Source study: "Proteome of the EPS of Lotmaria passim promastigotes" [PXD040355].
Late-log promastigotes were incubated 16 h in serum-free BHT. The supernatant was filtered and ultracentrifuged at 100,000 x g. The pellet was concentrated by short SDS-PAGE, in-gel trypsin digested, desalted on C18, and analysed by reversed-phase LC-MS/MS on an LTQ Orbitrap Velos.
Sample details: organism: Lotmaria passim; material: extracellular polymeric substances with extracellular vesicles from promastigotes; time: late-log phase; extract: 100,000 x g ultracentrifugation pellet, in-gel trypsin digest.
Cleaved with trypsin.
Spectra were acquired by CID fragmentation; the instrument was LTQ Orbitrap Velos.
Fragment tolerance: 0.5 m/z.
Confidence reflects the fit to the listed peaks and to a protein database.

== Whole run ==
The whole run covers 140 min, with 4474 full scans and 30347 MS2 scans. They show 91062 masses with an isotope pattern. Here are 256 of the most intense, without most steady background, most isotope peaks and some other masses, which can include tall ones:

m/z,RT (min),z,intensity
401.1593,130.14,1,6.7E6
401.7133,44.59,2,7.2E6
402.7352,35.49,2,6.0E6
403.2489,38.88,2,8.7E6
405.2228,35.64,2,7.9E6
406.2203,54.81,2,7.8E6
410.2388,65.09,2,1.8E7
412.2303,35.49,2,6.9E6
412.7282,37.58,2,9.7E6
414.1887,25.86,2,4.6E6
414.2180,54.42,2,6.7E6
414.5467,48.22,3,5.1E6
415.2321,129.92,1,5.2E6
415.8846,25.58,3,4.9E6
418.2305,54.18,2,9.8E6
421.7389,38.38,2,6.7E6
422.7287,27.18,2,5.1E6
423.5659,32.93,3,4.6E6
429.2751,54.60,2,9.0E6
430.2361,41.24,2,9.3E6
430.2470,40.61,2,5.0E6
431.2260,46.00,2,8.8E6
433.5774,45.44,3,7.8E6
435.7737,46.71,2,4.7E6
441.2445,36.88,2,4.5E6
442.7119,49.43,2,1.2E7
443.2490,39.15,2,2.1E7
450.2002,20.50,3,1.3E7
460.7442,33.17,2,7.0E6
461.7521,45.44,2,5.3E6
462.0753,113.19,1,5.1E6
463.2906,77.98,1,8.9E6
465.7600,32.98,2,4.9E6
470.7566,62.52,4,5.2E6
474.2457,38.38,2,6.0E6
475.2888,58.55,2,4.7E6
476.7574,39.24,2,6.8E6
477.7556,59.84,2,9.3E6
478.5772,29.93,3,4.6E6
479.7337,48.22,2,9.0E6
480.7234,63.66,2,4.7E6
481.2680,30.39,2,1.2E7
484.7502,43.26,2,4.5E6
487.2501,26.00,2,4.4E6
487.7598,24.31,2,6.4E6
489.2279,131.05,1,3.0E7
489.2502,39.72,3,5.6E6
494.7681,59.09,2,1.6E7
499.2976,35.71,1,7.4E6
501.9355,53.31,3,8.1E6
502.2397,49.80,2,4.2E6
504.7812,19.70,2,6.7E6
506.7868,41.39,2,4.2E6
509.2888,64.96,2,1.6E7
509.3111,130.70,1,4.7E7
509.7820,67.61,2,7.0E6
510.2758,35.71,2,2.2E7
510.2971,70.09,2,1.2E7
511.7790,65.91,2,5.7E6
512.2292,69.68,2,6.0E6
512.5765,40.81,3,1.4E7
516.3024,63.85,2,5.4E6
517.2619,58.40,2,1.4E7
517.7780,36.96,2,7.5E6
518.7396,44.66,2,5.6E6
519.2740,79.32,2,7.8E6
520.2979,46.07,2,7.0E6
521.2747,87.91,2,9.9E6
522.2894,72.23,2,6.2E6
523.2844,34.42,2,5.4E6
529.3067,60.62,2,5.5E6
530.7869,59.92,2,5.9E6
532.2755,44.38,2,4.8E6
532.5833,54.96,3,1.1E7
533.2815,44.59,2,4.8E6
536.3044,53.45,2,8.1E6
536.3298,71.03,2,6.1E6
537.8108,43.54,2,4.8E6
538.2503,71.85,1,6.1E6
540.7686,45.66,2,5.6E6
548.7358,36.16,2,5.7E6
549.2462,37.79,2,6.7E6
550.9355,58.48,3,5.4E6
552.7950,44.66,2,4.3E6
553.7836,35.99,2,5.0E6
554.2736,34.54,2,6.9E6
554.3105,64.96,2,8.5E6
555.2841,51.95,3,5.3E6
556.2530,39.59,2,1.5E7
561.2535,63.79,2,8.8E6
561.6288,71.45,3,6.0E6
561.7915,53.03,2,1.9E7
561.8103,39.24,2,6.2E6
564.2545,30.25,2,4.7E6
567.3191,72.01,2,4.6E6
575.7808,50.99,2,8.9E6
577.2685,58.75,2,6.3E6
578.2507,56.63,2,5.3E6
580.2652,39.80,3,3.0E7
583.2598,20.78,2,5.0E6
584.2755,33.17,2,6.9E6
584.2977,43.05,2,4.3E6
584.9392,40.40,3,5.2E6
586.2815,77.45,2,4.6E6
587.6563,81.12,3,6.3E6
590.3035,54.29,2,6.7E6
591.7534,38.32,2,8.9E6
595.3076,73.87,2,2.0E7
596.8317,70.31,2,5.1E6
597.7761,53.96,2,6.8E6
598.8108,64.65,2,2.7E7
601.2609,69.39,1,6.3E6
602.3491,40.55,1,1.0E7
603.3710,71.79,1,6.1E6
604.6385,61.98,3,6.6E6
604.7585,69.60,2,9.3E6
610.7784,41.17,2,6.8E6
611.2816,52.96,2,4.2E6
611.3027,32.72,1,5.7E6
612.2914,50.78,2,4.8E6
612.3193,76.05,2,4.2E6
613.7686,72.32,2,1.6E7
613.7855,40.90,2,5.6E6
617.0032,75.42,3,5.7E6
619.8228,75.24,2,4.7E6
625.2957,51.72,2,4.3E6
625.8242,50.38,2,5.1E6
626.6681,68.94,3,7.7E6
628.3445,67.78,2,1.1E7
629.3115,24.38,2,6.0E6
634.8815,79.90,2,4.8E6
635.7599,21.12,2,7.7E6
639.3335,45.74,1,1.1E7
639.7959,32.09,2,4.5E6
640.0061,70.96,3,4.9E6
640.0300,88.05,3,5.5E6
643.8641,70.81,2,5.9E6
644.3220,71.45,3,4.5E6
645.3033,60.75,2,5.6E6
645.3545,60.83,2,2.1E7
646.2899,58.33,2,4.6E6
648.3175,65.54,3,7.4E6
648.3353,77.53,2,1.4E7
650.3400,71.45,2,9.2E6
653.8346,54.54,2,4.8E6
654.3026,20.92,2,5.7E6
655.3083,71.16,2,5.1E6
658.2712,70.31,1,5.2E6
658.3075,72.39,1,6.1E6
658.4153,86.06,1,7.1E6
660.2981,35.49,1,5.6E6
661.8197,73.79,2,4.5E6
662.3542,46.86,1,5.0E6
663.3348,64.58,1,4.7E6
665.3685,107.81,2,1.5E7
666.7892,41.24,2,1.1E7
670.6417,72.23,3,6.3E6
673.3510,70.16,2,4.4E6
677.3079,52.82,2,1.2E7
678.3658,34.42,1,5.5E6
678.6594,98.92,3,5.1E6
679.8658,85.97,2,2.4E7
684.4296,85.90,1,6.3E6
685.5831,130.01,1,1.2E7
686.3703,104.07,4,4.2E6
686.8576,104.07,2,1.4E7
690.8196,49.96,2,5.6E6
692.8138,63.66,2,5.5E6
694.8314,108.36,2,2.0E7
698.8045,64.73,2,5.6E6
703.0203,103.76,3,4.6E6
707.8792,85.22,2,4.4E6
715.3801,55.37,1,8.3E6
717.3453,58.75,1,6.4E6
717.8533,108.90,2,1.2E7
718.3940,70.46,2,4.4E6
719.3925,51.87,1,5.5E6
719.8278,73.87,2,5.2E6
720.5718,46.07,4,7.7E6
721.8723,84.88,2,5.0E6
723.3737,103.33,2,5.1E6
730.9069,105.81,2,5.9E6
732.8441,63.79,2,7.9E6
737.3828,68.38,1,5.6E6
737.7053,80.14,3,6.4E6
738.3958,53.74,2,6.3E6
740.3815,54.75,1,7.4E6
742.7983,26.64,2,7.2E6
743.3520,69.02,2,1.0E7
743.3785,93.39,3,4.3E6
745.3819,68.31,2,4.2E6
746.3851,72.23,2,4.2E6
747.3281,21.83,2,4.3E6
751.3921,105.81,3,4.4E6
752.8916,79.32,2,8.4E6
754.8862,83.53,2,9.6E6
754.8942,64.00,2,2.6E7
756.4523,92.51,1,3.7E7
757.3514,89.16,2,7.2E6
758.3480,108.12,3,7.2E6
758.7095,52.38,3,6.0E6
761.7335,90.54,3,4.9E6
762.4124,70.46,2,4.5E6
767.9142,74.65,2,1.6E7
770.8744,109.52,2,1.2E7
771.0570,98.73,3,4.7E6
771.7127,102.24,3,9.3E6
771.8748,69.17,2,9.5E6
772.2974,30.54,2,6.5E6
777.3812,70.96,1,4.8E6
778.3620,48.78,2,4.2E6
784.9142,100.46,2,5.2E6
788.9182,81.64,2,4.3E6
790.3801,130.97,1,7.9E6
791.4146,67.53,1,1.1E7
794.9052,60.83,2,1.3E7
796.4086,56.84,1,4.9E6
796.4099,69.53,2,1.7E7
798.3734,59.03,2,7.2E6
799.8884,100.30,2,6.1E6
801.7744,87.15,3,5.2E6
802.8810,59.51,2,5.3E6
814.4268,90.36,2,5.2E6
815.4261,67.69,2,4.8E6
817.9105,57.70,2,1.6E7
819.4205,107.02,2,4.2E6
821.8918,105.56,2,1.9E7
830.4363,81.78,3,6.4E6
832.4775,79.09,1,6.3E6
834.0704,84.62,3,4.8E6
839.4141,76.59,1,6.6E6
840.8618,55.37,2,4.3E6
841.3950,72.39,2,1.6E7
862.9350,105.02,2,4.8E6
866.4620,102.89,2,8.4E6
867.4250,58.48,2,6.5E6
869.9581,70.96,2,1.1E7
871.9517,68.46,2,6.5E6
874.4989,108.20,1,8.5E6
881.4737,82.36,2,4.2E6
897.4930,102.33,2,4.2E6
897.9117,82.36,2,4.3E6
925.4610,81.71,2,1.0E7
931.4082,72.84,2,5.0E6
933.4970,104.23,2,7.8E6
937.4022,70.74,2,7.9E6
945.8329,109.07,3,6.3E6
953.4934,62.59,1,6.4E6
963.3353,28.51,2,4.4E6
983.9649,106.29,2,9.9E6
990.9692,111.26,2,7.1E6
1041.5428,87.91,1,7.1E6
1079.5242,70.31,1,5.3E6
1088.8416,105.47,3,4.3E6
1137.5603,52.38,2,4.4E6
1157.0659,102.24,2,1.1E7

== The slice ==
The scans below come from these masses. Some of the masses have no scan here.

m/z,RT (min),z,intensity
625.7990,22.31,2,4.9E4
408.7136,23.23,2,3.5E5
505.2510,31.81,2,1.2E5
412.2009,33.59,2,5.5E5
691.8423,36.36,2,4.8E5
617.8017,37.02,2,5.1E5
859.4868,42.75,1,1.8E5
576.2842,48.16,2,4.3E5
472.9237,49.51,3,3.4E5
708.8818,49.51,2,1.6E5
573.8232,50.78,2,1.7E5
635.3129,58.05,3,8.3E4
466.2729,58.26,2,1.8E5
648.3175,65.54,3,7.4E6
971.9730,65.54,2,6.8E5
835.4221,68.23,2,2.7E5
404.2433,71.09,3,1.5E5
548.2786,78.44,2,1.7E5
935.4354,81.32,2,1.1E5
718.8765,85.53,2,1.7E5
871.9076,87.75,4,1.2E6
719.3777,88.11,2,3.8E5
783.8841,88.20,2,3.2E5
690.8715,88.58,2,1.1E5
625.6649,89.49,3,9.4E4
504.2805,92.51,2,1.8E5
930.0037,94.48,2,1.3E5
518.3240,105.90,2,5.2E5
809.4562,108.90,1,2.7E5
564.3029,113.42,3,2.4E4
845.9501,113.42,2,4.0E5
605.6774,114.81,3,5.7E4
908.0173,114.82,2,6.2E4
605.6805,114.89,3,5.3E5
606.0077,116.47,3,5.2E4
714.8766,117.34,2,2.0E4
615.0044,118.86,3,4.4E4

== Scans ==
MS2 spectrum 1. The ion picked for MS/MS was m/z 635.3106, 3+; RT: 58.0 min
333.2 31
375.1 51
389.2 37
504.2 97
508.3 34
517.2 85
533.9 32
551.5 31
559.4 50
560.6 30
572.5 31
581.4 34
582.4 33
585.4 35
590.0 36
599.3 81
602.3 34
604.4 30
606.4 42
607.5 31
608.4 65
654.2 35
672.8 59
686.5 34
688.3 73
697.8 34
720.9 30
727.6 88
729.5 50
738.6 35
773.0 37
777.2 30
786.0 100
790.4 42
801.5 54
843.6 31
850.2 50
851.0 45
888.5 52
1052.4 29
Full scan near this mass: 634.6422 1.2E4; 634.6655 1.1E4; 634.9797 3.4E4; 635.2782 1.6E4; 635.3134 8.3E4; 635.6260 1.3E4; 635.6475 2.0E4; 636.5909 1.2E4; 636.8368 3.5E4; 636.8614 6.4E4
Proposed peptides:
1. NM(ox)SHVSTGGGASLELLEGK with an M+1 precursor - 95%
Ions assigned: 333.2 -> y(3); 508.3 -> b(11)++; 559.4 -> y(5); 585.4 -> b(5); 608.4 -> b(13)++; 672.8 -> b(14)++; 688.3 -> y(6); 729.5 -> b(15)++; 777.2 -> b(16)-H2O++; 786.0 -> b(16)++; 801.5 -> y(7); 888.5 -> y(8)

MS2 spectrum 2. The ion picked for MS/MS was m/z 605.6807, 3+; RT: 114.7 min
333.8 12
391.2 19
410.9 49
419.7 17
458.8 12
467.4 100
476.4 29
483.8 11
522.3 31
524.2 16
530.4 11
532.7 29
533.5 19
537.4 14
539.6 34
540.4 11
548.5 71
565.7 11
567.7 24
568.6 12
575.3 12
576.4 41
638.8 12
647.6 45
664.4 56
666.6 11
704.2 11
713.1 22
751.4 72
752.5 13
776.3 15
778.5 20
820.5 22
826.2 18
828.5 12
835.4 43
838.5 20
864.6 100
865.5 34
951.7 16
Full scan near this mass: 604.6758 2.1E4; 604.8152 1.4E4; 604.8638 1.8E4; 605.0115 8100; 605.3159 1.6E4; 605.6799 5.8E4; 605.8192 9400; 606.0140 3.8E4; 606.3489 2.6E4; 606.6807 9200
Proposed peptides:
1. NKVNPIATILSAAMMLK - 99%
Ions assigned: 333.8 -> b(6)++; 391.2 -> y(3); 410.9 -> b(8)-H2O++; 419.7 -> b(8)++; 467.4 -> b(9)-H2O++; 476.4 -> b(9)++; 522.3 -> y(4); 532.7 -> b(10)++; 575.3 -> y(11)++ or y(5)-H2O; 576.4 -> b(11)++; 647.6 -> b(13)++; 664.4 -> y(6); 666.6 -> b(6); 704.2 -> b(14)-H2O++; 713.1 -> b(14)++; 751.4 -> y(7); 752.5 -> y(7) iso1; 820.5 -> b(8)-H2O; 826.2 -> b(16)-H2O++; 835.4 -> b(16)++; 838.5 -> b(8); 864.6 -> y(8); 865.5 -> y(8) iso1; 951.7 -> b(9)

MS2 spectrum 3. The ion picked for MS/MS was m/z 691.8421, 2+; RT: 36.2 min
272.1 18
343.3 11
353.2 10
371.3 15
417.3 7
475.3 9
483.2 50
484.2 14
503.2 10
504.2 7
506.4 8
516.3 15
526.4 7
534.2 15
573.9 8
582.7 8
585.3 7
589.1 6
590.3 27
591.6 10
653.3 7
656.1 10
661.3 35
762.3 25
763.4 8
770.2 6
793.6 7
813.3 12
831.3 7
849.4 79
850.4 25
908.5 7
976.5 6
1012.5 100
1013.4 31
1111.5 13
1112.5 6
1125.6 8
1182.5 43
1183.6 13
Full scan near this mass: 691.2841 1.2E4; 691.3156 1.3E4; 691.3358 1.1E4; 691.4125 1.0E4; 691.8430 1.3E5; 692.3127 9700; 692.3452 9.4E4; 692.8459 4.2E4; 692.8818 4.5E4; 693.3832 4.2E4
Proposed peptides:
1. TVAVYSTADEQAK - 99%
Ions assigned: 272.1 -> b(3); 343.3 -> a(4); 353.2 -> b(4)-H2O; 371.3 -> b(4); 475.3 -> y(4); 506.4 -> a(5); 516.3 -> b(5)-H2O; 534.2 -> b(5); 590.3 -> y(5); 661.3 -> y(6); 762.3 -> y(7); 763.4 -> y(7) iso1; 793.6 -> b(8); 831.3 -> y(8)-H2O; 849.4 -> y(8); 850.4 -> y(8) iso1; 908.5 -> b(9); 1012.5 -> y(9); 1013.4 -> y(9) iso1; 1111.5 -> y(10); 1112.5 -> y(10) iso1; 1182.5 -> y(11); 1183.6 -> y(11) iso1

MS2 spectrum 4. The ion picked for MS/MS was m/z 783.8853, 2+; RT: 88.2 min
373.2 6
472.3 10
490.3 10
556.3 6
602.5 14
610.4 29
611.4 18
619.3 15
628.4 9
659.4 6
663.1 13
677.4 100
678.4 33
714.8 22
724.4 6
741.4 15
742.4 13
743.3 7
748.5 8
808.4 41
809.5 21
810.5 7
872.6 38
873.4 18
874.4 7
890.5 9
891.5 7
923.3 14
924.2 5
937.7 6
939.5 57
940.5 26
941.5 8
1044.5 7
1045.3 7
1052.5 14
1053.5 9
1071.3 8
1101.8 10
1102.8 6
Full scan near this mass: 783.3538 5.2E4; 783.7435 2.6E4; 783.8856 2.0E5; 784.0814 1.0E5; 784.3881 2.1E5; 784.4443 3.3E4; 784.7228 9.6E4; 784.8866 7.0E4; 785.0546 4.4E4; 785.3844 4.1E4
Proposed peptides:
1. EITGNLMMPGFTAGK - 90%
Ions assigned: 373.2 -> a(4); 610.4 -> b(6)-H2O; 628.4 -> b(6); 659.4 -> y(7)-H2O; 663.1 -> y(13)++; 677.4 -> y(7); 678.4 -> y(7) iso1; 741.4 -> b(7)-H2O; 808.4 -> y(8); 809.5 -> y(8) iso1; 890.5 -> b(8); 939.5 -> y(9); 940.5 -> y(9) iso1; 1044.5 -> b(10); 1052.5 -> y(10); 1053.5 -> y(10) iso1

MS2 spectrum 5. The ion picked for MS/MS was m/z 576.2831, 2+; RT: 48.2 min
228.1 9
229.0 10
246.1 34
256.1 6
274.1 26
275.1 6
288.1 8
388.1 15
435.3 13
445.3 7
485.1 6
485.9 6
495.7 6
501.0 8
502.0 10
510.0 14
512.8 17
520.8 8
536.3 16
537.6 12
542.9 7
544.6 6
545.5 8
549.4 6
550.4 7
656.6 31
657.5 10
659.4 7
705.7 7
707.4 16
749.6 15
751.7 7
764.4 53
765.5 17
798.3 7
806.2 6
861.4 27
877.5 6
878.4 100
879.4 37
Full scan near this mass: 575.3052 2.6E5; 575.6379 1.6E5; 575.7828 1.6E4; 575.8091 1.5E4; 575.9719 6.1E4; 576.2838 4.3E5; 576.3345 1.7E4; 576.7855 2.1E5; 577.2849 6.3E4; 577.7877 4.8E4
Proposed peptides:
1. C(cam)LNGGNTFIR - 99%
Ions assigned: 246.1 -> a(2); 256.1 -> b(2)-H2O; 274.1 -> b(2); 288.1 -> y(2); 388.1 -> b(3); 435.3 -> y(3); 445.3 -> b(4); 485.1 -> b(5)-NH3; 536.3 -> y(4); 707.4 -> y(6); 764.4 -> y(7); 765.5 -> y(7) iso1; 861.4 -> y(8)-NH3; 878.4 -> y(8); 879.4 -> y(8) iso1

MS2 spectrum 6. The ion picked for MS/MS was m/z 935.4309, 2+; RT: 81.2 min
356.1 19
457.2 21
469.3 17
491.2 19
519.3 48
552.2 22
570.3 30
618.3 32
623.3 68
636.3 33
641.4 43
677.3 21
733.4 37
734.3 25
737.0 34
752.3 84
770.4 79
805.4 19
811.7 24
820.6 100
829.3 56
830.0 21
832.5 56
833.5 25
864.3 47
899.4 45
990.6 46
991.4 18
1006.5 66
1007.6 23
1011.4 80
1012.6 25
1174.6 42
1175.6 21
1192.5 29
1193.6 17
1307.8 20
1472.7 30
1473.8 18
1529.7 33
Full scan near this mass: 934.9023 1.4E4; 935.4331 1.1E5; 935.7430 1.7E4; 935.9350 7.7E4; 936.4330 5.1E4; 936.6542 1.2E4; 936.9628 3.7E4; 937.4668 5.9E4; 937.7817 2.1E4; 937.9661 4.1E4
Proposed peptides:
1. LVQGPNSYFMDVSC(cam)PR - 99%
Ions assigned: 519.3 -> y(4); 618.3 -> y(5); 733.4 -> y(6); 737.0 -> y(12)++; 829.3 -> y(14)++; 864.3 -> y(7); 1006.5 -> b(9); 1007.6 -> b(9) iso1; 1011.4 -> y(8); 1012.6 -> y(8) iso1; 1174.6 -> y(9); 1175.6 -> y(9) iso1; 1472.7 -> y(12); 1473.8 -> y(12) iso1; 1529.7 -> y(13)

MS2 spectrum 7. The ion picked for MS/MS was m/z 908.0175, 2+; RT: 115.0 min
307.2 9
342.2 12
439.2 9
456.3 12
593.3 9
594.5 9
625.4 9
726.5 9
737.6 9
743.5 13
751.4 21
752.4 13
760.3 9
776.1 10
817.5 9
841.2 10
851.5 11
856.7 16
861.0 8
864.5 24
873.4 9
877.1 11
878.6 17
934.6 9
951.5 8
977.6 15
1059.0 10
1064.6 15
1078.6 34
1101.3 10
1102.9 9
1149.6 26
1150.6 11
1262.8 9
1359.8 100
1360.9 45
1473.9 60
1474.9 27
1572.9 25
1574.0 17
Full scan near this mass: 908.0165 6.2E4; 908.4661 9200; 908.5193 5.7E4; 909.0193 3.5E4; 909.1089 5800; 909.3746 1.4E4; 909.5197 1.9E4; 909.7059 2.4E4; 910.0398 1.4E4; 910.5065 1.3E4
The same neutral mass as scan 2, in a different charge state and at about the same time. Recurring here: that scan's b(9), y(7) and y(8).
Proposed peptides:
1. NKVNPIATILSAAMMLK - 99%
Ions assigned: 342.2 -> b(3); 439.2 -> b(4)-NH3; 456.3 -> b(4); 593.3 -> y(5); 737.6 -> b(7) or y(14)++; 751.4 -> y(7); 752.4 -> y(7) iso1; 851.5 -> y(16)++; 864.5 -> y(8); 934.6 -> b(9)-NH3; 951.5 -> b(9); 977.6 -> y(9); 1064.6 -> b(10); 1078.6 -> y(10); 1149.6 -> y(11); 1150.6 -> y(11) iso1; 1262.8 -> y(12); 1359.8 -> y(13); 1360.9 -> y(13) iso1; 1473.9 -> y(14); 1474.9 -> y(14) iso1; 1572.9 -> y(15); 1574.0 -> y(15) iso1

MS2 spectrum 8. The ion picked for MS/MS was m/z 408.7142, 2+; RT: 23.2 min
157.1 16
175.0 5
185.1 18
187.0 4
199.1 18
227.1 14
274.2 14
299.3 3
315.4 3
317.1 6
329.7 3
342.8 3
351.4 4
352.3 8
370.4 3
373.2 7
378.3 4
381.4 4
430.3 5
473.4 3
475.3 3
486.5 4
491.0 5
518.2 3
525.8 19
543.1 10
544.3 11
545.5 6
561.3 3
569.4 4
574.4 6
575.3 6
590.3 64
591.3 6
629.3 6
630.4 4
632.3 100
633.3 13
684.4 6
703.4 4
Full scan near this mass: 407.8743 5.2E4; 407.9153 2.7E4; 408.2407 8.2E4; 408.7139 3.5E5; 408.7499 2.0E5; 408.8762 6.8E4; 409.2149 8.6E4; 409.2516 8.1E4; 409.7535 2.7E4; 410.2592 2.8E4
Proposed peptides:
1. ALGGEDVR - 90%
Ions assigned: 157.1 -> a(2) or y(1)-H2O; 175.0 -> y(1); 185.1 -> b(2); 274.2 -> y(2); 299.3 -> b(4); 373.2 -> y(7)++; 518.2 -> y(4); 543.1 -> b(6); 575.3 -> y(5); 632.3 -> y(6); 633.3 -> y(6) iso1

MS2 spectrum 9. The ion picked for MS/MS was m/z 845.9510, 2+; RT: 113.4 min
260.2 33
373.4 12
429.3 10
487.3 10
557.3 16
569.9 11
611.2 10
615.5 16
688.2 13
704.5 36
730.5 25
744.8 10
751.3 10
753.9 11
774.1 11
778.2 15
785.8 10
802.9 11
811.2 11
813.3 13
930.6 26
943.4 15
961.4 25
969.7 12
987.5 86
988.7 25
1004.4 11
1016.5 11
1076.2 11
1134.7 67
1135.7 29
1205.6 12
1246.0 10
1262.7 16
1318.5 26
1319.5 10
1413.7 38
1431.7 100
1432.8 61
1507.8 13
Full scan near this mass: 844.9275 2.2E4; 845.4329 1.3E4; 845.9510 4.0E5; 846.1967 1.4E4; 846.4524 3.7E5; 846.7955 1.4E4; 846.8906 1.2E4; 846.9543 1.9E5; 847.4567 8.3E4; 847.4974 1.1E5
Proposed peptides:
1. AIDEQFGSLDELIKL - 99%
Ions assigned: 260.2 -> y(2); 373.4 -> y(3); 429.3 -> b(4); 557.3 -> b(5); 615.5 -> y(5); 704.5 -> b(6); 730.5 -> y(6); 753.9 -> y(13)++; 930.6 -> y(8); 943.4 -> b(9)-H2O; 961.4 -> b(9); 969.7 -> y(9)-H2O; 987.5 -> y(9); 988.7 -> y(9) iso1; 1134.7 -> y(10); 1135.7 -> y(10) iso1; 1205.6 -> b(11); 1262.7 -> y(11); 1318.5 -> b(12); 1319.5 -> b(12) iso1; 1413.7 -> b(13)-H2O; 1431.7 -> b(13); 1432.8 -> b(13) iso1

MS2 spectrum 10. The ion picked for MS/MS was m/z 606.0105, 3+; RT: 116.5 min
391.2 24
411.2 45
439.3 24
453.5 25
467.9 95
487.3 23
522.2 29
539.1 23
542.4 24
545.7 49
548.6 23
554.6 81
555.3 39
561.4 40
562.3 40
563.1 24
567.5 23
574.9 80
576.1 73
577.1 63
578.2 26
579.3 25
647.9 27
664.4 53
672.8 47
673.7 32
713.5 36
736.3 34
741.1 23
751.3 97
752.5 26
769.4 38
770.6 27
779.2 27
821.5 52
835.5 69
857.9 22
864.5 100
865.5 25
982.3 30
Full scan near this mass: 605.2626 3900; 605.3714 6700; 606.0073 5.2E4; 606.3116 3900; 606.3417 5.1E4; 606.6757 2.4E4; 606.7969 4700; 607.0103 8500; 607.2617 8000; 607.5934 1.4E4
Compared with scan 2, the neutral mass is about 0.99 Da heavier. Recurring here: scan 2's b(13)++, b(14)++, b(16)++, y(3), y(4), y(6), y(7) and y(8).
Proposed peptides:
1. N(deam)KVNPIATILSAAMMLK - 50%
2. NKVN(deam)PIATILSAAMMLK - 40%
Localization is not certain.
Ions assigned (first sequence): 391.2 -> y(3); 522.2 -> y(4); 647.9 -> b(13)++; 664.4 -> y(6); 713.5 -> b(14)++; 751.3 -> y(7); 752.5 -> y(7) iso1; 779.2 -> b(15)++; 835.5 -> b(16)++; 864.5 -> y(8); 865.5 -> y(8) iso1

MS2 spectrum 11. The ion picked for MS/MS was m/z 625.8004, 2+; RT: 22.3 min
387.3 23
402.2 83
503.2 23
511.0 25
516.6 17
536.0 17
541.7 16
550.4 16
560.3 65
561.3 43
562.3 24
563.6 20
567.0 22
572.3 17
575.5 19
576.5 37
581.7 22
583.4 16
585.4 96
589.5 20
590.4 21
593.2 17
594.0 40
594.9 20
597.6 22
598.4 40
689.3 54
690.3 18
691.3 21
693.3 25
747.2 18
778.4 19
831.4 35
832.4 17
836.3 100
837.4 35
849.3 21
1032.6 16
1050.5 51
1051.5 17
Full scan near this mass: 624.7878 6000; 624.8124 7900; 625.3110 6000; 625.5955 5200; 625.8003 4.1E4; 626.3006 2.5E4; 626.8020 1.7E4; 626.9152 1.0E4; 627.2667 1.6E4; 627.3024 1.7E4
Proposed peptides:
1. VTDVM(ox)EGTPASK - 99%
Ions assigned: 387.3 -> a(4); 402.2 -> y(4); 503.2 -> y(5); 560.3 -> y(6); 576.5 -> y(11)++; 689.3 -> y(7); 690.3 -> y(7) iso1; 691.3 -> b(6); 831.4 -> b(8)-H2O; 832.4 -> b(8)-H2O iso1; 836.3 -> y(8); 837.4 -> y(8) iso1; 849.3 -> b(8); 1050.5 -> y(10); 1051.5 -> y(10) iso1

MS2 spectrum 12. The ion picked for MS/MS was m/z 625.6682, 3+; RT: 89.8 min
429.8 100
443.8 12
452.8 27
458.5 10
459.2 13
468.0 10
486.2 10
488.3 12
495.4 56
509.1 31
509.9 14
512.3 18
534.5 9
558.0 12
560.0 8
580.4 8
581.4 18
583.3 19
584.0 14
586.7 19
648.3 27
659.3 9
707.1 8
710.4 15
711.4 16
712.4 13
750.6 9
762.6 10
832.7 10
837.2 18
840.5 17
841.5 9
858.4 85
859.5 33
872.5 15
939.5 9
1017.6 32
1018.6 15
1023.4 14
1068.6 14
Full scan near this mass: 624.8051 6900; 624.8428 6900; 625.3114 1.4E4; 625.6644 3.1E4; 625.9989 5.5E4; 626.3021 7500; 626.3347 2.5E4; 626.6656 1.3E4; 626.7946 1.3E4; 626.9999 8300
Proposed peptides:
1. MALQHEPPLPIWSLDK - 99%
Ions assigned: 429.8 -> y(7)++; 452.8 -> b(8)++; 486.2 -> y(8)++; 509.1 -> b(9)++; 558.0 -> b(10)++; 581.4 -> b(5); 583.3 -> y(10)++; 648.3 -> y(5); 710.4 -> b(6); 837.2 -> y(14)++; 840.5 -> y(7)-H2O; 841.5 -> y(7)-H2O iso1; 858.4 -> y(7); 859.5 -> y(7) iso1; 872.5 -> y(15)++; 1017.6 -> b(9); 1018.6 -> b(9) iso1; 1068.6 -> y(9)

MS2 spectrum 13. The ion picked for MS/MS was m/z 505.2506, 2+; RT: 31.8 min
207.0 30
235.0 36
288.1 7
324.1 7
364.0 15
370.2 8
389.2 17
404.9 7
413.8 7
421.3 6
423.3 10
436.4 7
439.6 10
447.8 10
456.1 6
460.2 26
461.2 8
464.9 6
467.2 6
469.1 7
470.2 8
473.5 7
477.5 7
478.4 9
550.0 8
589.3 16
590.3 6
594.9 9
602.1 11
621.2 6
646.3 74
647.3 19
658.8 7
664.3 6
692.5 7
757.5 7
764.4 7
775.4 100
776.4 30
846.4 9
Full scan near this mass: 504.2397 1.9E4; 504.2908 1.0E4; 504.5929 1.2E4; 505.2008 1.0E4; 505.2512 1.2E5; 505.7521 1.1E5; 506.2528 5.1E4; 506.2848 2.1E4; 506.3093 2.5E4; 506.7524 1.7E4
Proposed peptides:
1. YAEGEATLR - 95%
Ions assigned: 207.0 -> a(2); 235.0 -> b(2); 288.1 -> y(2); 364.0 -> b(3); 389.2 -> y(3); 460.2 -> y(4); 461.2 -> y(4) iso1; 589.3 -> y(5); 590.3 -> y(5) iso1; 621.2 -> b(6); 646.3 -> y(6); 647.3 -> y(6) iso1; 757.5 -> y(7)-H2O; 775.4 -> y(7); 776.4 -> y(7) iso1; 846.4 -> y(8)

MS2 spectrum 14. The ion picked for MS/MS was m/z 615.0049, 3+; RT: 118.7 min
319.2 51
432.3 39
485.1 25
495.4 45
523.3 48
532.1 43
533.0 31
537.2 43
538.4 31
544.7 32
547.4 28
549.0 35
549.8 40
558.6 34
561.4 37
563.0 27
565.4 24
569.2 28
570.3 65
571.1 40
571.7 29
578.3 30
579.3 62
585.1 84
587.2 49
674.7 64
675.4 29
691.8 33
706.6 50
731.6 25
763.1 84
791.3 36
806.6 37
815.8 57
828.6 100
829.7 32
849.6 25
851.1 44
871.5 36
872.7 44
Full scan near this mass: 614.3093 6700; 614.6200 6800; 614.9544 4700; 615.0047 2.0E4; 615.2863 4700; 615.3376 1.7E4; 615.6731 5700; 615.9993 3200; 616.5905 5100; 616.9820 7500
Proposed peptides:
1. AAAPAIIFIDEIDAIGSR - 90%
Ions assigned: 319.2 -> y(3); 432.3 -> y(4); 495.4 -> b(6); 706.6 -> b(14)++; 731.6 -> y(7) or y(13)++; 763.1 -> b(15)++; 815.8 -> y(15)++; 851.1 -> y(16)++

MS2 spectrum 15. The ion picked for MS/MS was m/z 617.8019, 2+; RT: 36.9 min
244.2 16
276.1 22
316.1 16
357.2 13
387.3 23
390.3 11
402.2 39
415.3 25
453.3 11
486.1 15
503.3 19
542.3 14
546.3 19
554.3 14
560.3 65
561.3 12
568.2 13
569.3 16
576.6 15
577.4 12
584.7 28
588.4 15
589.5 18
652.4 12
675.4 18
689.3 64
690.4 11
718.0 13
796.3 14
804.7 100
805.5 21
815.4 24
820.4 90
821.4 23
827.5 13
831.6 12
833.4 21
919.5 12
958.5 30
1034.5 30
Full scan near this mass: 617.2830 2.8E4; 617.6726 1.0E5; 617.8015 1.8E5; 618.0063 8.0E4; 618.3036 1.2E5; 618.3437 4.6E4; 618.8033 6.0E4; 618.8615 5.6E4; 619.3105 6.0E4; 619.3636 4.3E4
Relative to scan 11, the neutral mass is about 16.00 Da lighter. The peaks in common include that scan's y(4), y(5), y(6) and y(7). Moved by the same mass, divided by the ion's charge: that scan's b(6) to 675.4, b(8) to 833.4, y(8) to 820.4, y(10) to 1034.5, y(11)++ to 568.2.
Proposed peptides:
1. VTDVMEGTPASK - 99%
Ions assigned: 316.1 -> b(3); 387.3 -> a(4); 402.2 -> y(4); 415.3 -> b(4); 503.3 -> y(5); 542.3 -> y(6)-H2O; 546.3 -> b(5); 560.3 -> y(6); 561.3 -> y(6) iso1; 568.2 -> y(11)++; 675.4 -> b(6); 689.3 -> y(7); 690.4 -> y(7) iso1; 815.4 -> b(8)-H2O; 820.4 -> y(8); 821.4 -> y(8) iso1; 833.4 -> b(8); 919.5 -> y(9); 1034.5 -> y(10)

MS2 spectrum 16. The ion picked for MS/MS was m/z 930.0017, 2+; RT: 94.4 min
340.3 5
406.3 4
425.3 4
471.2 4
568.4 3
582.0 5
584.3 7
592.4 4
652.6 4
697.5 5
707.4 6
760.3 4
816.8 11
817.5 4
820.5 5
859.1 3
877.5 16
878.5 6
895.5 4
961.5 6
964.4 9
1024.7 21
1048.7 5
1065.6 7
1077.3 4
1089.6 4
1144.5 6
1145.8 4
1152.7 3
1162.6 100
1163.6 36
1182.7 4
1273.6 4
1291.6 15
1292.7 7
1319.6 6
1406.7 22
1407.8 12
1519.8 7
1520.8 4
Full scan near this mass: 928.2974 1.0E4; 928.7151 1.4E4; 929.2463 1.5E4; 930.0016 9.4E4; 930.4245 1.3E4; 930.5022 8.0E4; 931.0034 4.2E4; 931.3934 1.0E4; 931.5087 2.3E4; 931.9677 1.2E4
Proposed peptides:
1. ILLLDEPTSGLDSVTSAK - 99%
Ions assigned: 340.3 -> b(3); 406.3 -> y(4); 425.3 -> a(4); 568.4 -> b(5); 582.0 -> y(12)++; 592.4 -> y(6); 697.5 -> b(6); 707.4 -> y(7); 760.3 -> y(15)++; 816.8 -> y(16)++; 820.5 -> y(8); 877.5 -> y(9) or b(8)-H2O; 895.5 -> b(8); 964.4 -> y(10); 1065.6 -> y(11); 1144.5 -> y(12)-H2O; 1152.7 -> b(11); 1162.6 -> y(12); 1163.6 -> y(12) iso1; 1273.6 -> y(13)-H2O; 1291.6 -> y(13); 1292.7 -> y(13) iso1; 1406.7 -> y(14); 1407.8 -> y(14) iso1; 1519.8 -> y(15); 1520.8 -> y(15) iso1

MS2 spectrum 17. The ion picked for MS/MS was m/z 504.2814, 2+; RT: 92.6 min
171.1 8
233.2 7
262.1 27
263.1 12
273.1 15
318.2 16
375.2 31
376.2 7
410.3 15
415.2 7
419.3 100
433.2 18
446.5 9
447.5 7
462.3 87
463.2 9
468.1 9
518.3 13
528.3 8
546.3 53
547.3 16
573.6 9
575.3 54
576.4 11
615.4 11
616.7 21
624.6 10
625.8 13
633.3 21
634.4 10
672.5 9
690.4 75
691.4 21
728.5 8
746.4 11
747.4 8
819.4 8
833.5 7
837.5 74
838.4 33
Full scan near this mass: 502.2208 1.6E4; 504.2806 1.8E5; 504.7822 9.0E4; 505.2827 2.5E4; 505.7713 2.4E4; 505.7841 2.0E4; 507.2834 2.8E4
Proposed peptides:
1. GLFDLSISR - 99%
Ions assigned: 171.1 -> b(2); 262.1 -> y(2); 318.2 -> b(3); 375.2 -> y(3); 376.2 -> y(3) iso1; 415.2 -> b(4)-H2O; 419.3 -> y(7)++; 433.2 -> b(4); 462.3 -> y(4); 463.2 -> y(4) iso1; 518.3 -> a(5); 528.3 -> b(5)-H2O; 546.3 -> b(5); 547.3 -> b(5) iso1; 575.3 -> y(5); 576.4 -> y(5) iso1; 615.4 -> b(6)-H2O; 633.3 -> b(6); 634.4 -> b(6) iso1; 690.4 -> y(6); 691.4 -> y(6) iso1; 728.5 -> b(7)-H2O; 746.4 -> b(7); 819.4 -> y(7)-H2O; 833.5 -> b(8); 837.5 -> y(7); 838.4 -> y(7) iso1

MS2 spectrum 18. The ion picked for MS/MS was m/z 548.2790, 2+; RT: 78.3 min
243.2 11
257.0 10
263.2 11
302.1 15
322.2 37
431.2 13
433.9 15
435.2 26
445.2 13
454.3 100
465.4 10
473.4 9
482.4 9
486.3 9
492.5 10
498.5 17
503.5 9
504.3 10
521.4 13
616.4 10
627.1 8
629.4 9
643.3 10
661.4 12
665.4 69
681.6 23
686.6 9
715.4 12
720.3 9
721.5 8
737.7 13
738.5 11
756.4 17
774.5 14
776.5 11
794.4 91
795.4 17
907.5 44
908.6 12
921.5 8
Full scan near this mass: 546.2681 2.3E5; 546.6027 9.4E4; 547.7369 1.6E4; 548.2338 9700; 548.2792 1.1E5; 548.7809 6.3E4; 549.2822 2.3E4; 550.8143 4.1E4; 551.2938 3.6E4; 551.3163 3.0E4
Proposed peptides:
1. GMIEETIFR - 95%
Ions assigned: 302.1 -> b(3); 322.2 -> y(2); 431.2 -> b(4); 435.2 -> y(3); 454.3 -> y(7)++; 643.3 -> b(6)-H2O; 661.4 -> b(6); 665.4 -> y(5); 756.4 -> b(7)-H2O; 774.5 -> b(7); 794.4 -> y(6); 795.4 -> y(6) iso1; 907.5 -> y(7); 908.6 -> y(7) iso1; 921.5 -> b(8)

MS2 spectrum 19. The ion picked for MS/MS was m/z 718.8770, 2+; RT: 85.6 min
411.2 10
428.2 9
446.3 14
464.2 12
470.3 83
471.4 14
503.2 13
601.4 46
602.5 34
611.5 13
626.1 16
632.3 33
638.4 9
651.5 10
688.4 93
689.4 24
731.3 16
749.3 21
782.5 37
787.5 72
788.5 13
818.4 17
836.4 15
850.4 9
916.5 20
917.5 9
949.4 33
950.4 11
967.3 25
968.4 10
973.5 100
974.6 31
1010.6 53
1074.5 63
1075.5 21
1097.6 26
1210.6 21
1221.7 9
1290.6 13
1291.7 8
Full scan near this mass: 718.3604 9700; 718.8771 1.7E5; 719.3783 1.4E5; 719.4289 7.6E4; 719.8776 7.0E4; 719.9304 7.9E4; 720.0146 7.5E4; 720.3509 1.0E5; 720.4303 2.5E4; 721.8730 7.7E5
Proposed peptides:
1. SGAFTGEVSMPILK - 99%
Ions assigned: 446.3 -> b(5)-H2O; 464.2 -> b(5); 470.3 -> y(4); 471.4 -> y(4) iso1; 503.2 -> b(6)-H2O; 601.4 -> y(5); 611.5 -> y(11)++; 632.3 -> b(7)-H2O; 688.4 -> y(6); 689.4 -> y(6) iso1; 731.3 -> b(8)-H2O; 749.3 -> b(8); 787.5 -> y(7); 788.5 -> y(7) iso1; 818.4 -> b(9)-H2O; 836.4 -> b(9); 916.5 -> y(8); 917.5 -> y(8) iso1; 949.4 -> b(10)-H2O; 950.4 -> b(10)-H2O iso1; 967.3 -> b(10); 968.4 -> b(10) iso1; 973.5 -> y(9); 974.6 -> y(9) iso1; 1074.5 -> y(10); 1075.5 -> y(10) iso1; 1221.7 -> y(11); 1290.6 -> b(13); 1291.7 -> b(13) iso1

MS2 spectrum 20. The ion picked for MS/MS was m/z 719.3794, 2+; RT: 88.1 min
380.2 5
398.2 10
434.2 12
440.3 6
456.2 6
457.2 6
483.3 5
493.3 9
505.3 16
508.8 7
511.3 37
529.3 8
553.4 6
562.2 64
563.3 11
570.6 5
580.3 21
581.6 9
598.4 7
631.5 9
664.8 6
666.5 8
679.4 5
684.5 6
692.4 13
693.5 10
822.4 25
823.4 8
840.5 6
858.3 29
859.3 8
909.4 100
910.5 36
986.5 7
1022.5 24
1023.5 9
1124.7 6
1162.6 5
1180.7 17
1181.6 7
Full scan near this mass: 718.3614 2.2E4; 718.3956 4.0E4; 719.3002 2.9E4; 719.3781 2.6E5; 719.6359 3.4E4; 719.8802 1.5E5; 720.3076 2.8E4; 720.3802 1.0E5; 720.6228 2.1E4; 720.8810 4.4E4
Proposed peptides:
1. TGVGTISLFGAQMR - 99%
Ions assigned: 398.2 -> b(5)-H2O; 434.2 -> y(3); 505.3 -> y(4); 511.3 -> b(6)-H2O; 529.3 -> b(6); 553.4 -> y(10)-H2O++; 562.2 -> y(5); 563.3 -> y(5) iso1; 598.4 -> b(7)-H2O; 631.5 -> y(12)-H2O++; 822.4 -> y(7); 823.4 -> y(7) iso1; 909.4 -> y(8); 910.5 -> y(8) iso1; 986.5 -> b(11)-H2O; 1022.5 -> y(9); 1023.5 -> y(9) iso1; 1162.6 -> y(11)-H2O; 1180.7 -> y(11); 1181.6 -> y(11) iso1

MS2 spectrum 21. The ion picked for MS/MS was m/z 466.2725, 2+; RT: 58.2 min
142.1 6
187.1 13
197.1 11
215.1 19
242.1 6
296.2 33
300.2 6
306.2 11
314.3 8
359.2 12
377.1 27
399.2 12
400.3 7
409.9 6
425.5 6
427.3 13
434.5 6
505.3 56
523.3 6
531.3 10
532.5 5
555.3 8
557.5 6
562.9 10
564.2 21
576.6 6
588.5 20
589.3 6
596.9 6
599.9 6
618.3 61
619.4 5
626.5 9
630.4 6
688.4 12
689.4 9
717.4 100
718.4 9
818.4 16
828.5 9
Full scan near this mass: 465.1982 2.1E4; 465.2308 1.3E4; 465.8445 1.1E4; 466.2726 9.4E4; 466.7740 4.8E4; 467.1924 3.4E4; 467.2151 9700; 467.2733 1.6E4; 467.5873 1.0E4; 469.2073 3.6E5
Proposed peptides:
1. ITVLQAMR - 99%
Ions assigned: 187.1 -> a(2); 197.1 -> b(2)-H2O; 215.1 -> b(2); 296.2 -> b(3)-H2O; 306.2 -> y(2); 314.3 -> b(3); 359.2 -> y(6)++ or y(3)-H2O; 377.1 -> y(3); 409.9 -> y(7)++; 427.3 -> b(4); 505.3 -> y(4); 555.3 -> b(5); 618.3 -> y(5); 619.4 -> y(5) iso1; 626.5 -> b(6); 717.4 -> y(6); 718.4 -> y(6) iso1; 818.4 -> y(7)

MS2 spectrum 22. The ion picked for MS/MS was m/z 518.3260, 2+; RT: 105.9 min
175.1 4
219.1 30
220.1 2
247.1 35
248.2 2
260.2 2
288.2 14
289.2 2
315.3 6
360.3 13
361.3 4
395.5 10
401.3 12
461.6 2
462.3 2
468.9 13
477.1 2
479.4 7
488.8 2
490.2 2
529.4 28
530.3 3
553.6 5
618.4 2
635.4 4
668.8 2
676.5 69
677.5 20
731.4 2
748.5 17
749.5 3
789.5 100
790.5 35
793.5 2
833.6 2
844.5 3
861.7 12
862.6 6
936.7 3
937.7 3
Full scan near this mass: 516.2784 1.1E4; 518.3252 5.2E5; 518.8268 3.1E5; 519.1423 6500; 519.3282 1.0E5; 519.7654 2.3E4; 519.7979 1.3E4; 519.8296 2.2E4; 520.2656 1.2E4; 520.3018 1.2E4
Proposed peptides:
1. VFLFQLIR - 90%
Ions assigned: 175.1 -> y(1); 219.1 -> a(2); 247.1 -> b(2); 288.2 -> y(2); 360.3 -> b(3); 361.3 -> b(3) iso1; 395.5 -> y(6)++; 401.3 -> y(3); 468.9 -> y(7)++; 479.4 -> a(4); 529.4 -> y(4); 530.3 -> y(4) iso1; 635.4 -> b(5); 676.5 -> y(5); 677.5 -> y(5) iso1; 731.4 -> b(6)-NH3; 748.5 -> b(6); 749.5 -> b(6) iso1; 789.5 -> y(6); 790.5 -> y(6) iso1; 833.6 -> a(7); 844.5 -> b(7)-NH3; 861.7 -> b(7); 862.6 -> b(7) iso1; 936.7 -> y(7)

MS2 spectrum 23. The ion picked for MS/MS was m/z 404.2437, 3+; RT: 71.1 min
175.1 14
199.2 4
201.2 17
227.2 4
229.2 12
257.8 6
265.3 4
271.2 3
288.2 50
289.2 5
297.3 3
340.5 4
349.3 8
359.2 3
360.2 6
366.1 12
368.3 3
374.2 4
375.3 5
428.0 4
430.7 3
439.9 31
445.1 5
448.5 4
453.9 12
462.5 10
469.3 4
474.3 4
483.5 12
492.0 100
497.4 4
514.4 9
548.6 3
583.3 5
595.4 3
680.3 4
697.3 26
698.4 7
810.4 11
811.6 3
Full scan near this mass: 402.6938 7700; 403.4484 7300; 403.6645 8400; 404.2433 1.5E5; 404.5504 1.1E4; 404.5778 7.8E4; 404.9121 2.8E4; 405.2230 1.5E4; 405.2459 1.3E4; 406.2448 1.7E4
Proposed peptides:
1. DLKPENLLLR - 50%
2. DLKPENILLR - 50%
I/L variants: identical fragment masses.
Ions assigned (first sequence): 175.1 -> y(1); 201.2 -> a(2) or y(3)++; 229.2 -> b(2); 257.8 -> y(4)++; 271.2 -> y(2)-NH3; 288.2 -> y(2); 349.3 -> b(6)++; 366.1 -> y(9)+++; 428.0 -> y(7)++; 462.5 -> b(8)++; 492.0 -> y(8)++; 497.4 -> y(4)-NH3; 514.4 -> y(4); 548.6 -> y(9)++; 583.3 -> b(5); 680.3 -> b(6)-NH3; 697.3 -> b(6); 698.4 -> b(6) iso1; 810.4 -> b(7); 811.6 -> b(7) iso1

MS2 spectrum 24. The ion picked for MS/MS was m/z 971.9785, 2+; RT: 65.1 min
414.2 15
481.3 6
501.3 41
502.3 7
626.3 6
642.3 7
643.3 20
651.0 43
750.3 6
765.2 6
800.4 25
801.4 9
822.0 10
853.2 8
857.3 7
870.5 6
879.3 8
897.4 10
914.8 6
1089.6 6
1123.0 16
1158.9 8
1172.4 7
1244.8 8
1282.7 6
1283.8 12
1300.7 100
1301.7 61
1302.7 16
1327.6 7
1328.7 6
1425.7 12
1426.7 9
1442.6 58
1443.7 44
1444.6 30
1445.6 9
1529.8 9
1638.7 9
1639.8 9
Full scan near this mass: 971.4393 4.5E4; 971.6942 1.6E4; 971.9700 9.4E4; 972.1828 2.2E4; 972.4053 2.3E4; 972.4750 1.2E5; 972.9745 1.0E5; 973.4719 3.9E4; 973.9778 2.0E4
Proposed peptides:
1. NWINDPNGPYRDPVTGK - 99%
Ions assigned: 414.2 -> b(3); 501.3 -> y(5); 502.3 -> y(5) iso1; 626.3 -> b(5)-NH3; 643.3 -> b(5); 651.0 -> y(12)++; 765.2 -> y(14)++; 822.0 -> y(15)++; 870.5 -> b(15)++; 914.8 -> y(16)++; 1089.6 -> y(10); 1282.7 -> y(12)-H2O; 1300.7 -> y(12); 1301.7 -> y(12) iso1; 1327.6 -> b(11); 1328.7 -> b(11) iso1; 1425.7 -> b(12)-NH3; 1426.7 -> b(12)-NH3 iso1; 1442.6 -> b(12); 1443.7 -> b(12) iso1; 1529.8 -> y(14); 1638.7 -> b(14); 1639.8 -> b(14) iso1

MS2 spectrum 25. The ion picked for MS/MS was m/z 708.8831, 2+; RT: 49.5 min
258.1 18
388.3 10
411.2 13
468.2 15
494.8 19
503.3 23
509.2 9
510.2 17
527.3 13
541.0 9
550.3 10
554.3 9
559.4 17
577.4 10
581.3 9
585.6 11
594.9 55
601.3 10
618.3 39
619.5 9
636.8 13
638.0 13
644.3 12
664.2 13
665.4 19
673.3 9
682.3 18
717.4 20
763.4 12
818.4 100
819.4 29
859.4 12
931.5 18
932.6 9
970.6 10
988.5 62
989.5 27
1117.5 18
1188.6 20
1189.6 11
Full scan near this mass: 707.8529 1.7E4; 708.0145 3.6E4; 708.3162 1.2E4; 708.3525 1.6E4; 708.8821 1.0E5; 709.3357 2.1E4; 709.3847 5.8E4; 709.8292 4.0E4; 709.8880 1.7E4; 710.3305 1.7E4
Proposed peptides:
1. EVAEGLTVDDIKK - 99%
Ions assigned: 258.1 -> y(2)-NH3; 388.3 -> y(3); 411.2 -> b(4)-H2O; 468.2 -> b(5)-H2O; 494.8 -> y(9)++; 503.3 -> y(4); 559.4 -> y(10)++; 581.3 -> b(6)-H2O; 594.9 -> y(11)++; 601.3 -> y(5)-NH3; 618.3 -> y(5); 619.5 -> y(5) iso1; 644.3 -> y(12)++; 682.3 -> b(7)-H2O; 717.4 -> y(6); 818.4 -> y(7); 819.4 -> y(7) iso1; 931.5 -> y(8); 932.6 -> y(8) iso1; 988.5 -> y(9); 989.5 -> y(9) iso1; 1117.5 -> y(10); 1188.6 -> y(11); 1189.6 -> y(11) iso1

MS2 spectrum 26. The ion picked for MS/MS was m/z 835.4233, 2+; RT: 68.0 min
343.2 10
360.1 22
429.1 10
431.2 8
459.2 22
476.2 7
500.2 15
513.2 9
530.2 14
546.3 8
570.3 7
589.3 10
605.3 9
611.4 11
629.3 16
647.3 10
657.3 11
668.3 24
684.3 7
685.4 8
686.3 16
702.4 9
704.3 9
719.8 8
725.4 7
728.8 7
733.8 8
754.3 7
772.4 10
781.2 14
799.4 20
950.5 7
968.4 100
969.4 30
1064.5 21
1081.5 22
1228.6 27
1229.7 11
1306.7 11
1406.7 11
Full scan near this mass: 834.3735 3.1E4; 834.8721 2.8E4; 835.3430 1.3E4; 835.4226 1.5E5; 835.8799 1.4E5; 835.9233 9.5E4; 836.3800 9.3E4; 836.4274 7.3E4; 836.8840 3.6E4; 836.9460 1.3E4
Proposed peptides:
1. NVQ(deam)VFLPVDHVC(cam)NK - 80%
2. N(deam)VQVFLPVDHVC(cam)NK - 15%
Localization is not certain.
Ions assigned (first sequence): 343.2 -> b(3); 589.3 -> b(5); 657.3 -> y(5); 684.3 -> b(6)-H2O; 685.4 -> b(6)-NH3; 702.4 -> b(6); 728.8 -> y(12)++; 754.3 -> y(6)-H2O; 772.4 -> y(6); 799.4 -> b(7); 950.5 -> y(8)-H2O; 968.4 -> y(8); 969.4 -> y(8) iso1; 1064.5 -> y(9)-NH3; 1081.5 -> y(9); 1228.6 -> y(10); 1229.7 -> y(10) iso1

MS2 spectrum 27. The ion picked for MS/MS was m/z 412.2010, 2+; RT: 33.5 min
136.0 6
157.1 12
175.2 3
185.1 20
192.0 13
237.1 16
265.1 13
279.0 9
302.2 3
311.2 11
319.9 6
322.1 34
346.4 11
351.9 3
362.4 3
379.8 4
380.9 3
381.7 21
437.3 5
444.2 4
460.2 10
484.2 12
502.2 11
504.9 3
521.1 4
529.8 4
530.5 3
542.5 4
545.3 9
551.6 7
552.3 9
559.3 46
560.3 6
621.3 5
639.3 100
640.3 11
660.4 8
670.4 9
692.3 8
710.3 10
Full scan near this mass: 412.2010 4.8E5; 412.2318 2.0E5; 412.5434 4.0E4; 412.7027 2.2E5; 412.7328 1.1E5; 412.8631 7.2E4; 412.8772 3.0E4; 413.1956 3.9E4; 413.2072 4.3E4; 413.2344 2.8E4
Proposed peptides:
1. LASDDFR - 95%
Ions assigned: 157.1 -> y(1)-H2O or a(2); 175.2 -> y(1); 185.1 -> b(2); 311.2 -> y(5)-H2O++; 322.1 -> y(2); 437.3 -> y(3); 484.2 -> b(5)-H2O; 502.2 -> b(5); 552.3 -> y(4); 639.3 -> y(5); 640.3 -> y(5) iso1; 692.3 -> y(6)-H2O; 710.3 -> y(6)

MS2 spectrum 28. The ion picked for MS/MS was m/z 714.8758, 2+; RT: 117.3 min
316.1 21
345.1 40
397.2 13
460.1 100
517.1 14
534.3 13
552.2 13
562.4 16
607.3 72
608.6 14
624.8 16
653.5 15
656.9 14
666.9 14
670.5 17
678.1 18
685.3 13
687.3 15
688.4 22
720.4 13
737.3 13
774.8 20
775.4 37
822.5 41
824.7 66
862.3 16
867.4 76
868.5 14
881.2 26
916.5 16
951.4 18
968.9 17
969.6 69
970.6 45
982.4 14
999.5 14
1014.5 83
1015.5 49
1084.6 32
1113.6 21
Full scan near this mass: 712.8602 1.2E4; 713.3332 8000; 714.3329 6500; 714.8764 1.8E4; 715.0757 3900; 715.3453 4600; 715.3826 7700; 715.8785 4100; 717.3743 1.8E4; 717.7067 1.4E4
Proposed peptides:
1. SDLVFFLFDPTK - 99%
Ions assigned: 316.1 -> b(3); 345.1 -> y(3); 397.2 -> b(4)-H2O; 460.1 -> y(4); 534.3 -> a(5); 562.4 -> b(5); 607.3 -> y(5); 720.4 -> y(6); 822.5 -> b(7); 867.4 -> y(7); 868.5 -> y(7) iso1; 951.4 -> b(8)-H2O; 969.6 -> b(8); 970.6 -> b(8) iso1; 1014.5 -> y(8); 1015.5 -> y(8) iso1; 1084.6 -> b(9); 1113.6 -> y(9)

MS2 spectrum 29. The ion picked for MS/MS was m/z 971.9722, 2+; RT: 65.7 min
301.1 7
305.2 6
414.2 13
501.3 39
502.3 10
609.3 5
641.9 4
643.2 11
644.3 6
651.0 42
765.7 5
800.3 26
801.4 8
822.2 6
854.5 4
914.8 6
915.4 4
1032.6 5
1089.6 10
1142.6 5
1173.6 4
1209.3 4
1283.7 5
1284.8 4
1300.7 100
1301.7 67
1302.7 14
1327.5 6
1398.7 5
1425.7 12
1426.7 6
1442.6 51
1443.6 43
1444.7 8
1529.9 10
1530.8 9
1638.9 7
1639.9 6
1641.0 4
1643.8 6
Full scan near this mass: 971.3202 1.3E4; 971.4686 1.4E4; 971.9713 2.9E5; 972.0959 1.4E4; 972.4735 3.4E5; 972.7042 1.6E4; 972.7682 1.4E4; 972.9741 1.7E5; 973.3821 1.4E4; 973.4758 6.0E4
The same precursor as scan 24. Shared peaks include that scan's b(14), y(5), y(10), y(12), y(12)++, y(14), y(15)++ and y(16)++.
Proposed peptides:
1. NWINDPNGPYRDPVTGK - 99%
Ions assigned: 301.1 -> b(2); 305.2 -> y(3); 414.2 -> b(3); 501.3 -> y(5); 502.3 -> y(5) iso1; 641.9 -> y(12)-H2O++; 643.2 -> b(5); 644.3 -> b(5) iso1; 651.0 -> y(12)++; 822.2 -> y(15)++; 854.5 -> b(7); 914.8 -> y(16)++; 1032.6 -> y(9); 1089.6 -> y(10); 1283.7 -> y(12)-NH3; 1284.8 -> y(12)-NH3 iso1; 1300.7 -> y(12); 1301.7 -> y(12) iso1; 1327.5 -> b(11); 1398.7 -> y(13)-NH3; 1425.7 -> b(12)-NH3; 1426.7 -> b(12)-NH3 iso1; 1442.6 -> b(12); 1443.6 -> b(12) iso1; 1529.9 -> y(14); 1530.8 -> y(14) iso1; 1638.9 -> b(14); 1639.9 -> b(14) iso1

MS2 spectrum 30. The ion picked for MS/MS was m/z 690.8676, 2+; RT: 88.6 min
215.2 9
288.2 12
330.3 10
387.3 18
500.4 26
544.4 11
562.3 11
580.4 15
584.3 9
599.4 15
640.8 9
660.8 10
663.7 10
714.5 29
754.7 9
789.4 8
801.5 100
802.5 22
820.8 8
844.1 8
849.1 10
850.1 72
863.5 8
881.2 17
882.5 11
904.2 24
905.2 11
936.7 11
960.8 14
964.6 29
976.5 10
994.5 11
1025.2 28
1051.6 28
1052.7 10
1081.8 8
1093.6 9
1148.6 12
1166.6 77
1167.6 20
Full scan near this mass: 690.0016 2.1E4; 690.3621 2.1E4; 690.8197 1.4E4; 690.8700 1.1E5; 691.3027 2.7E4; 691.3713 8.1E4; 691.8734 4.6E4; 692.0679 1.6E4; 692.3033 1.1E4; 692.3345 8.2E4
Proposed peptides:
1. TLDSYSDVLVLR - 99%
Ions assigned: 215.2 -> b(2); 288.2 -> y(2); 330.3 -> b(3); 387.3 -> y(3); 500.4 -> y(4); 562.3 -> b(5)-H2O; 580.4 -> b(5); 599.4 -> y(5); 714.5 -> y(6); 801.5 -> y(7); 802.5 -> y(7) iso1; 964.6 -> y(8); 976.5 -> b(9)-H2O; 994.5 -> b(9); 1051.6 -> y(9); 1052.7 -> y(9) iso1; 1093.6 -> b(10); 1148.6 -> y(10)-H2O; 1166.6 -> y(10); 1167.6 -> y(10) iso1

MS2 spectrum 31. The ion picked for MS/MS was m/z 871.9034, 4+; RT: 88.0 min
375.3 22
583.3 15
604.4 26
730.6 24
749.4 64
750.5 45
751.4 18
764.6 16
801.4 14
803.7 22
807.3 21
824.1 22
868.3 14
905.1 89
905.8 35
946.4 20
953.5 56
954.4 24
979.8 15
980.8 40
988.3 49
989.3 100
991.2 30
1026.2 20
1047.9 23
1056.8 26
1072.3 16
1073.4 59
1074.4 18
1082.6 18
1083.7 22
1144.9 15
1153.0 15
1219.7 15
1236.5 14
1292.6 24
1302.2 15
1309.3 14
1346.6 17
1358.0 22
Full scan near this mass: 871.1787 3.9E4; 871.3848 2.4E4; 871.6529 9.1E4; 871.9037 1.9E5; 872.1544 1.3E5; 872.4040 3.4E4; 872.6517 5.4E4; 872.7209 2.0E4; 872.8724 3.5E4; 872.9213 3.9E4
Proposed peptides: no confident match

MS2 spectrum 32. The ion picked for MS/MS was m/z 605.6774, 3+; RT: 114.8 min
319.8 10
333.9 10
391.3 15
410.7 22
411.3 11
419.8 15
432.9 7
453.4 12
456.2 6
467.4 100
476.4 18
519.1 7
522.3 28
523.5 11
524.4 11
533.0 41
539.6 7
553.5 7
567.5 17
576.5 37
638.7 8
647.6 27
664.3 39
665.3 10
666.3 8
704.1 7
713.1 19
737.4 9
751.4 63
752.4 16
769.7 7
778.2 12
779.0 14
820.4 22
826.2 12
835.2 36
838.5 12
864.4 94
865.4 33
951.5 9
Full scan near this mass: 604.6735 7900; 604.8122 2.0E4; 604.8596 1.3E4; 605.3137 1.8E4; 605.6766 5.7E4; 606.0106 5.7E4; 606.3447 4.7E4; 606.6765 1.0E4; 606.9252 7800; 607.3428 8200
Same precursor as scan 2 and at about the same time. Recurring here: that scan's b(13)++, b(14)++, b(16)++, y(3), y(4), y(6), y(7) and y(8).
Proposed peptides:
1. NKVNPIATILSAAMMLK - 99%
Ions assigned: 333.9 -> b(6)++; 391.3 -> y(3); 419.8 -> b(8)++; 432.9 -> y(8)++; 456.2 -> b(4); 467.4 -> b(9)-H2O++; 476.4 -> b(9)++; 522.3 -> y(4); 533.0 -> b(10)++; 539.6 -> y(10)++; 576.5 -> b(11)++; 647.6 -> b(13)++; 664.3 -> y(6); 665.3 -> y(6) iso1; 713.1 -> b(14)++; 737.4 -> b(7) or y(14)++; 751.4 -> y(7); 752.4 -> y(7) iso1; 820.4 -> b(8)-H2O; 835.2 -> b(16)++; 838.5 -> b(8); 864.4 -> y(8); 865.4 -> y(8) iso1; 951.5 -> b(9)

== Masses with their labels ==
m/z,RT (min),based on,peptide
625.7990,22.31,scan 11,VTDVM(ox)EGTPASK
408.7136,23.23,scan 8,ALGGEDVR
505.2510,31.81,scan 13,YAEGEATLR
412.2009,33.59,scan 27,LASDDFR
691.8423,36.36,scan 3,TVAVYSTADEQAK
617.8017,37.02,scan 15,VTDVMEGTPASK
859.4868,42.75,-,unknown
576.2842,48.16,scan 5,C(cam)LNGGNTFIR
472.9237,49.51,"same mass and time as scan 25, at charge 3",EVAEGLTVDDIKK
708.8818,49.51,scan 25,EVAEGLTVDDIKK
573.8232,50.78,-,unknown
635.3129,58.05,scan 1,NM(ox)SHVSTGGGASLELLEGK with an M+1 precursor
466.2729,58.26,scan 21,ITVLQAMR
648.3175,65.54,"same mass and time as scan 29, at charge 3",NWINDPNGPYRDPVTGK
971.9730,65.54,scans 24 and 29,NWINDPNGPYRDPVTGK
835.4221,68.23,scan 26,NVQ(deam)VFLPVDHVC(cam)NK (site uncertain)
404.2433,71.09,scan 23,DLKPENLLLR (I or L uncertain)
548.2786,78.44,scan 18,GMIEETIFR
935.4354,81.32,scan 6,LVQGPNSYFMDVSC(cam)PR
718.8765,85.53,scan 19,SGAFTGEVSMPILK
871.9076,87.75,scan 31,unknown
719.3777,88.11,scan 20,TGVGTISLFGAQMR
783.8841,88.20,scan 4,EITGNLMMPGFTAGK
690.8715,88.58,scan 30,TLDSYSDVLVLR
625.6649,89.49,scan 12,MALQHEPPLPIWSLDK
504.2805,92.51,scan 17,GLFDLSISR
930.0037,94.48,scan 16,ILLLDEPTSGLDSVTSAK
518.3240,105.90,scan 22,VFLFQLIR
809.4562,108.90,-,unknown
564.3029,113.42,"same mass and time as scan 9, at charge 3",AIDEQFGSLDELIKL
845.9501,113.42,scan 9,AIDEQFGSLDELIKL
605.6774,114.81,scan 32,NKVNPIATILSAAMMLK
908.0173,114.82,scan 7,NKVNPIATILSAAMMLK
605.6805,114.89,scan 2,NKVNPIATILSAAMMLK
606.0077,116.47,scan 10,N(deam)KVNPIATILSAAMMLK (site uncertain)
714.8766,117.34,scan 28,SDLVFFLFDPTK
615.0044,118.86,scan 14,AAAPAIIFIDEIDAIGSR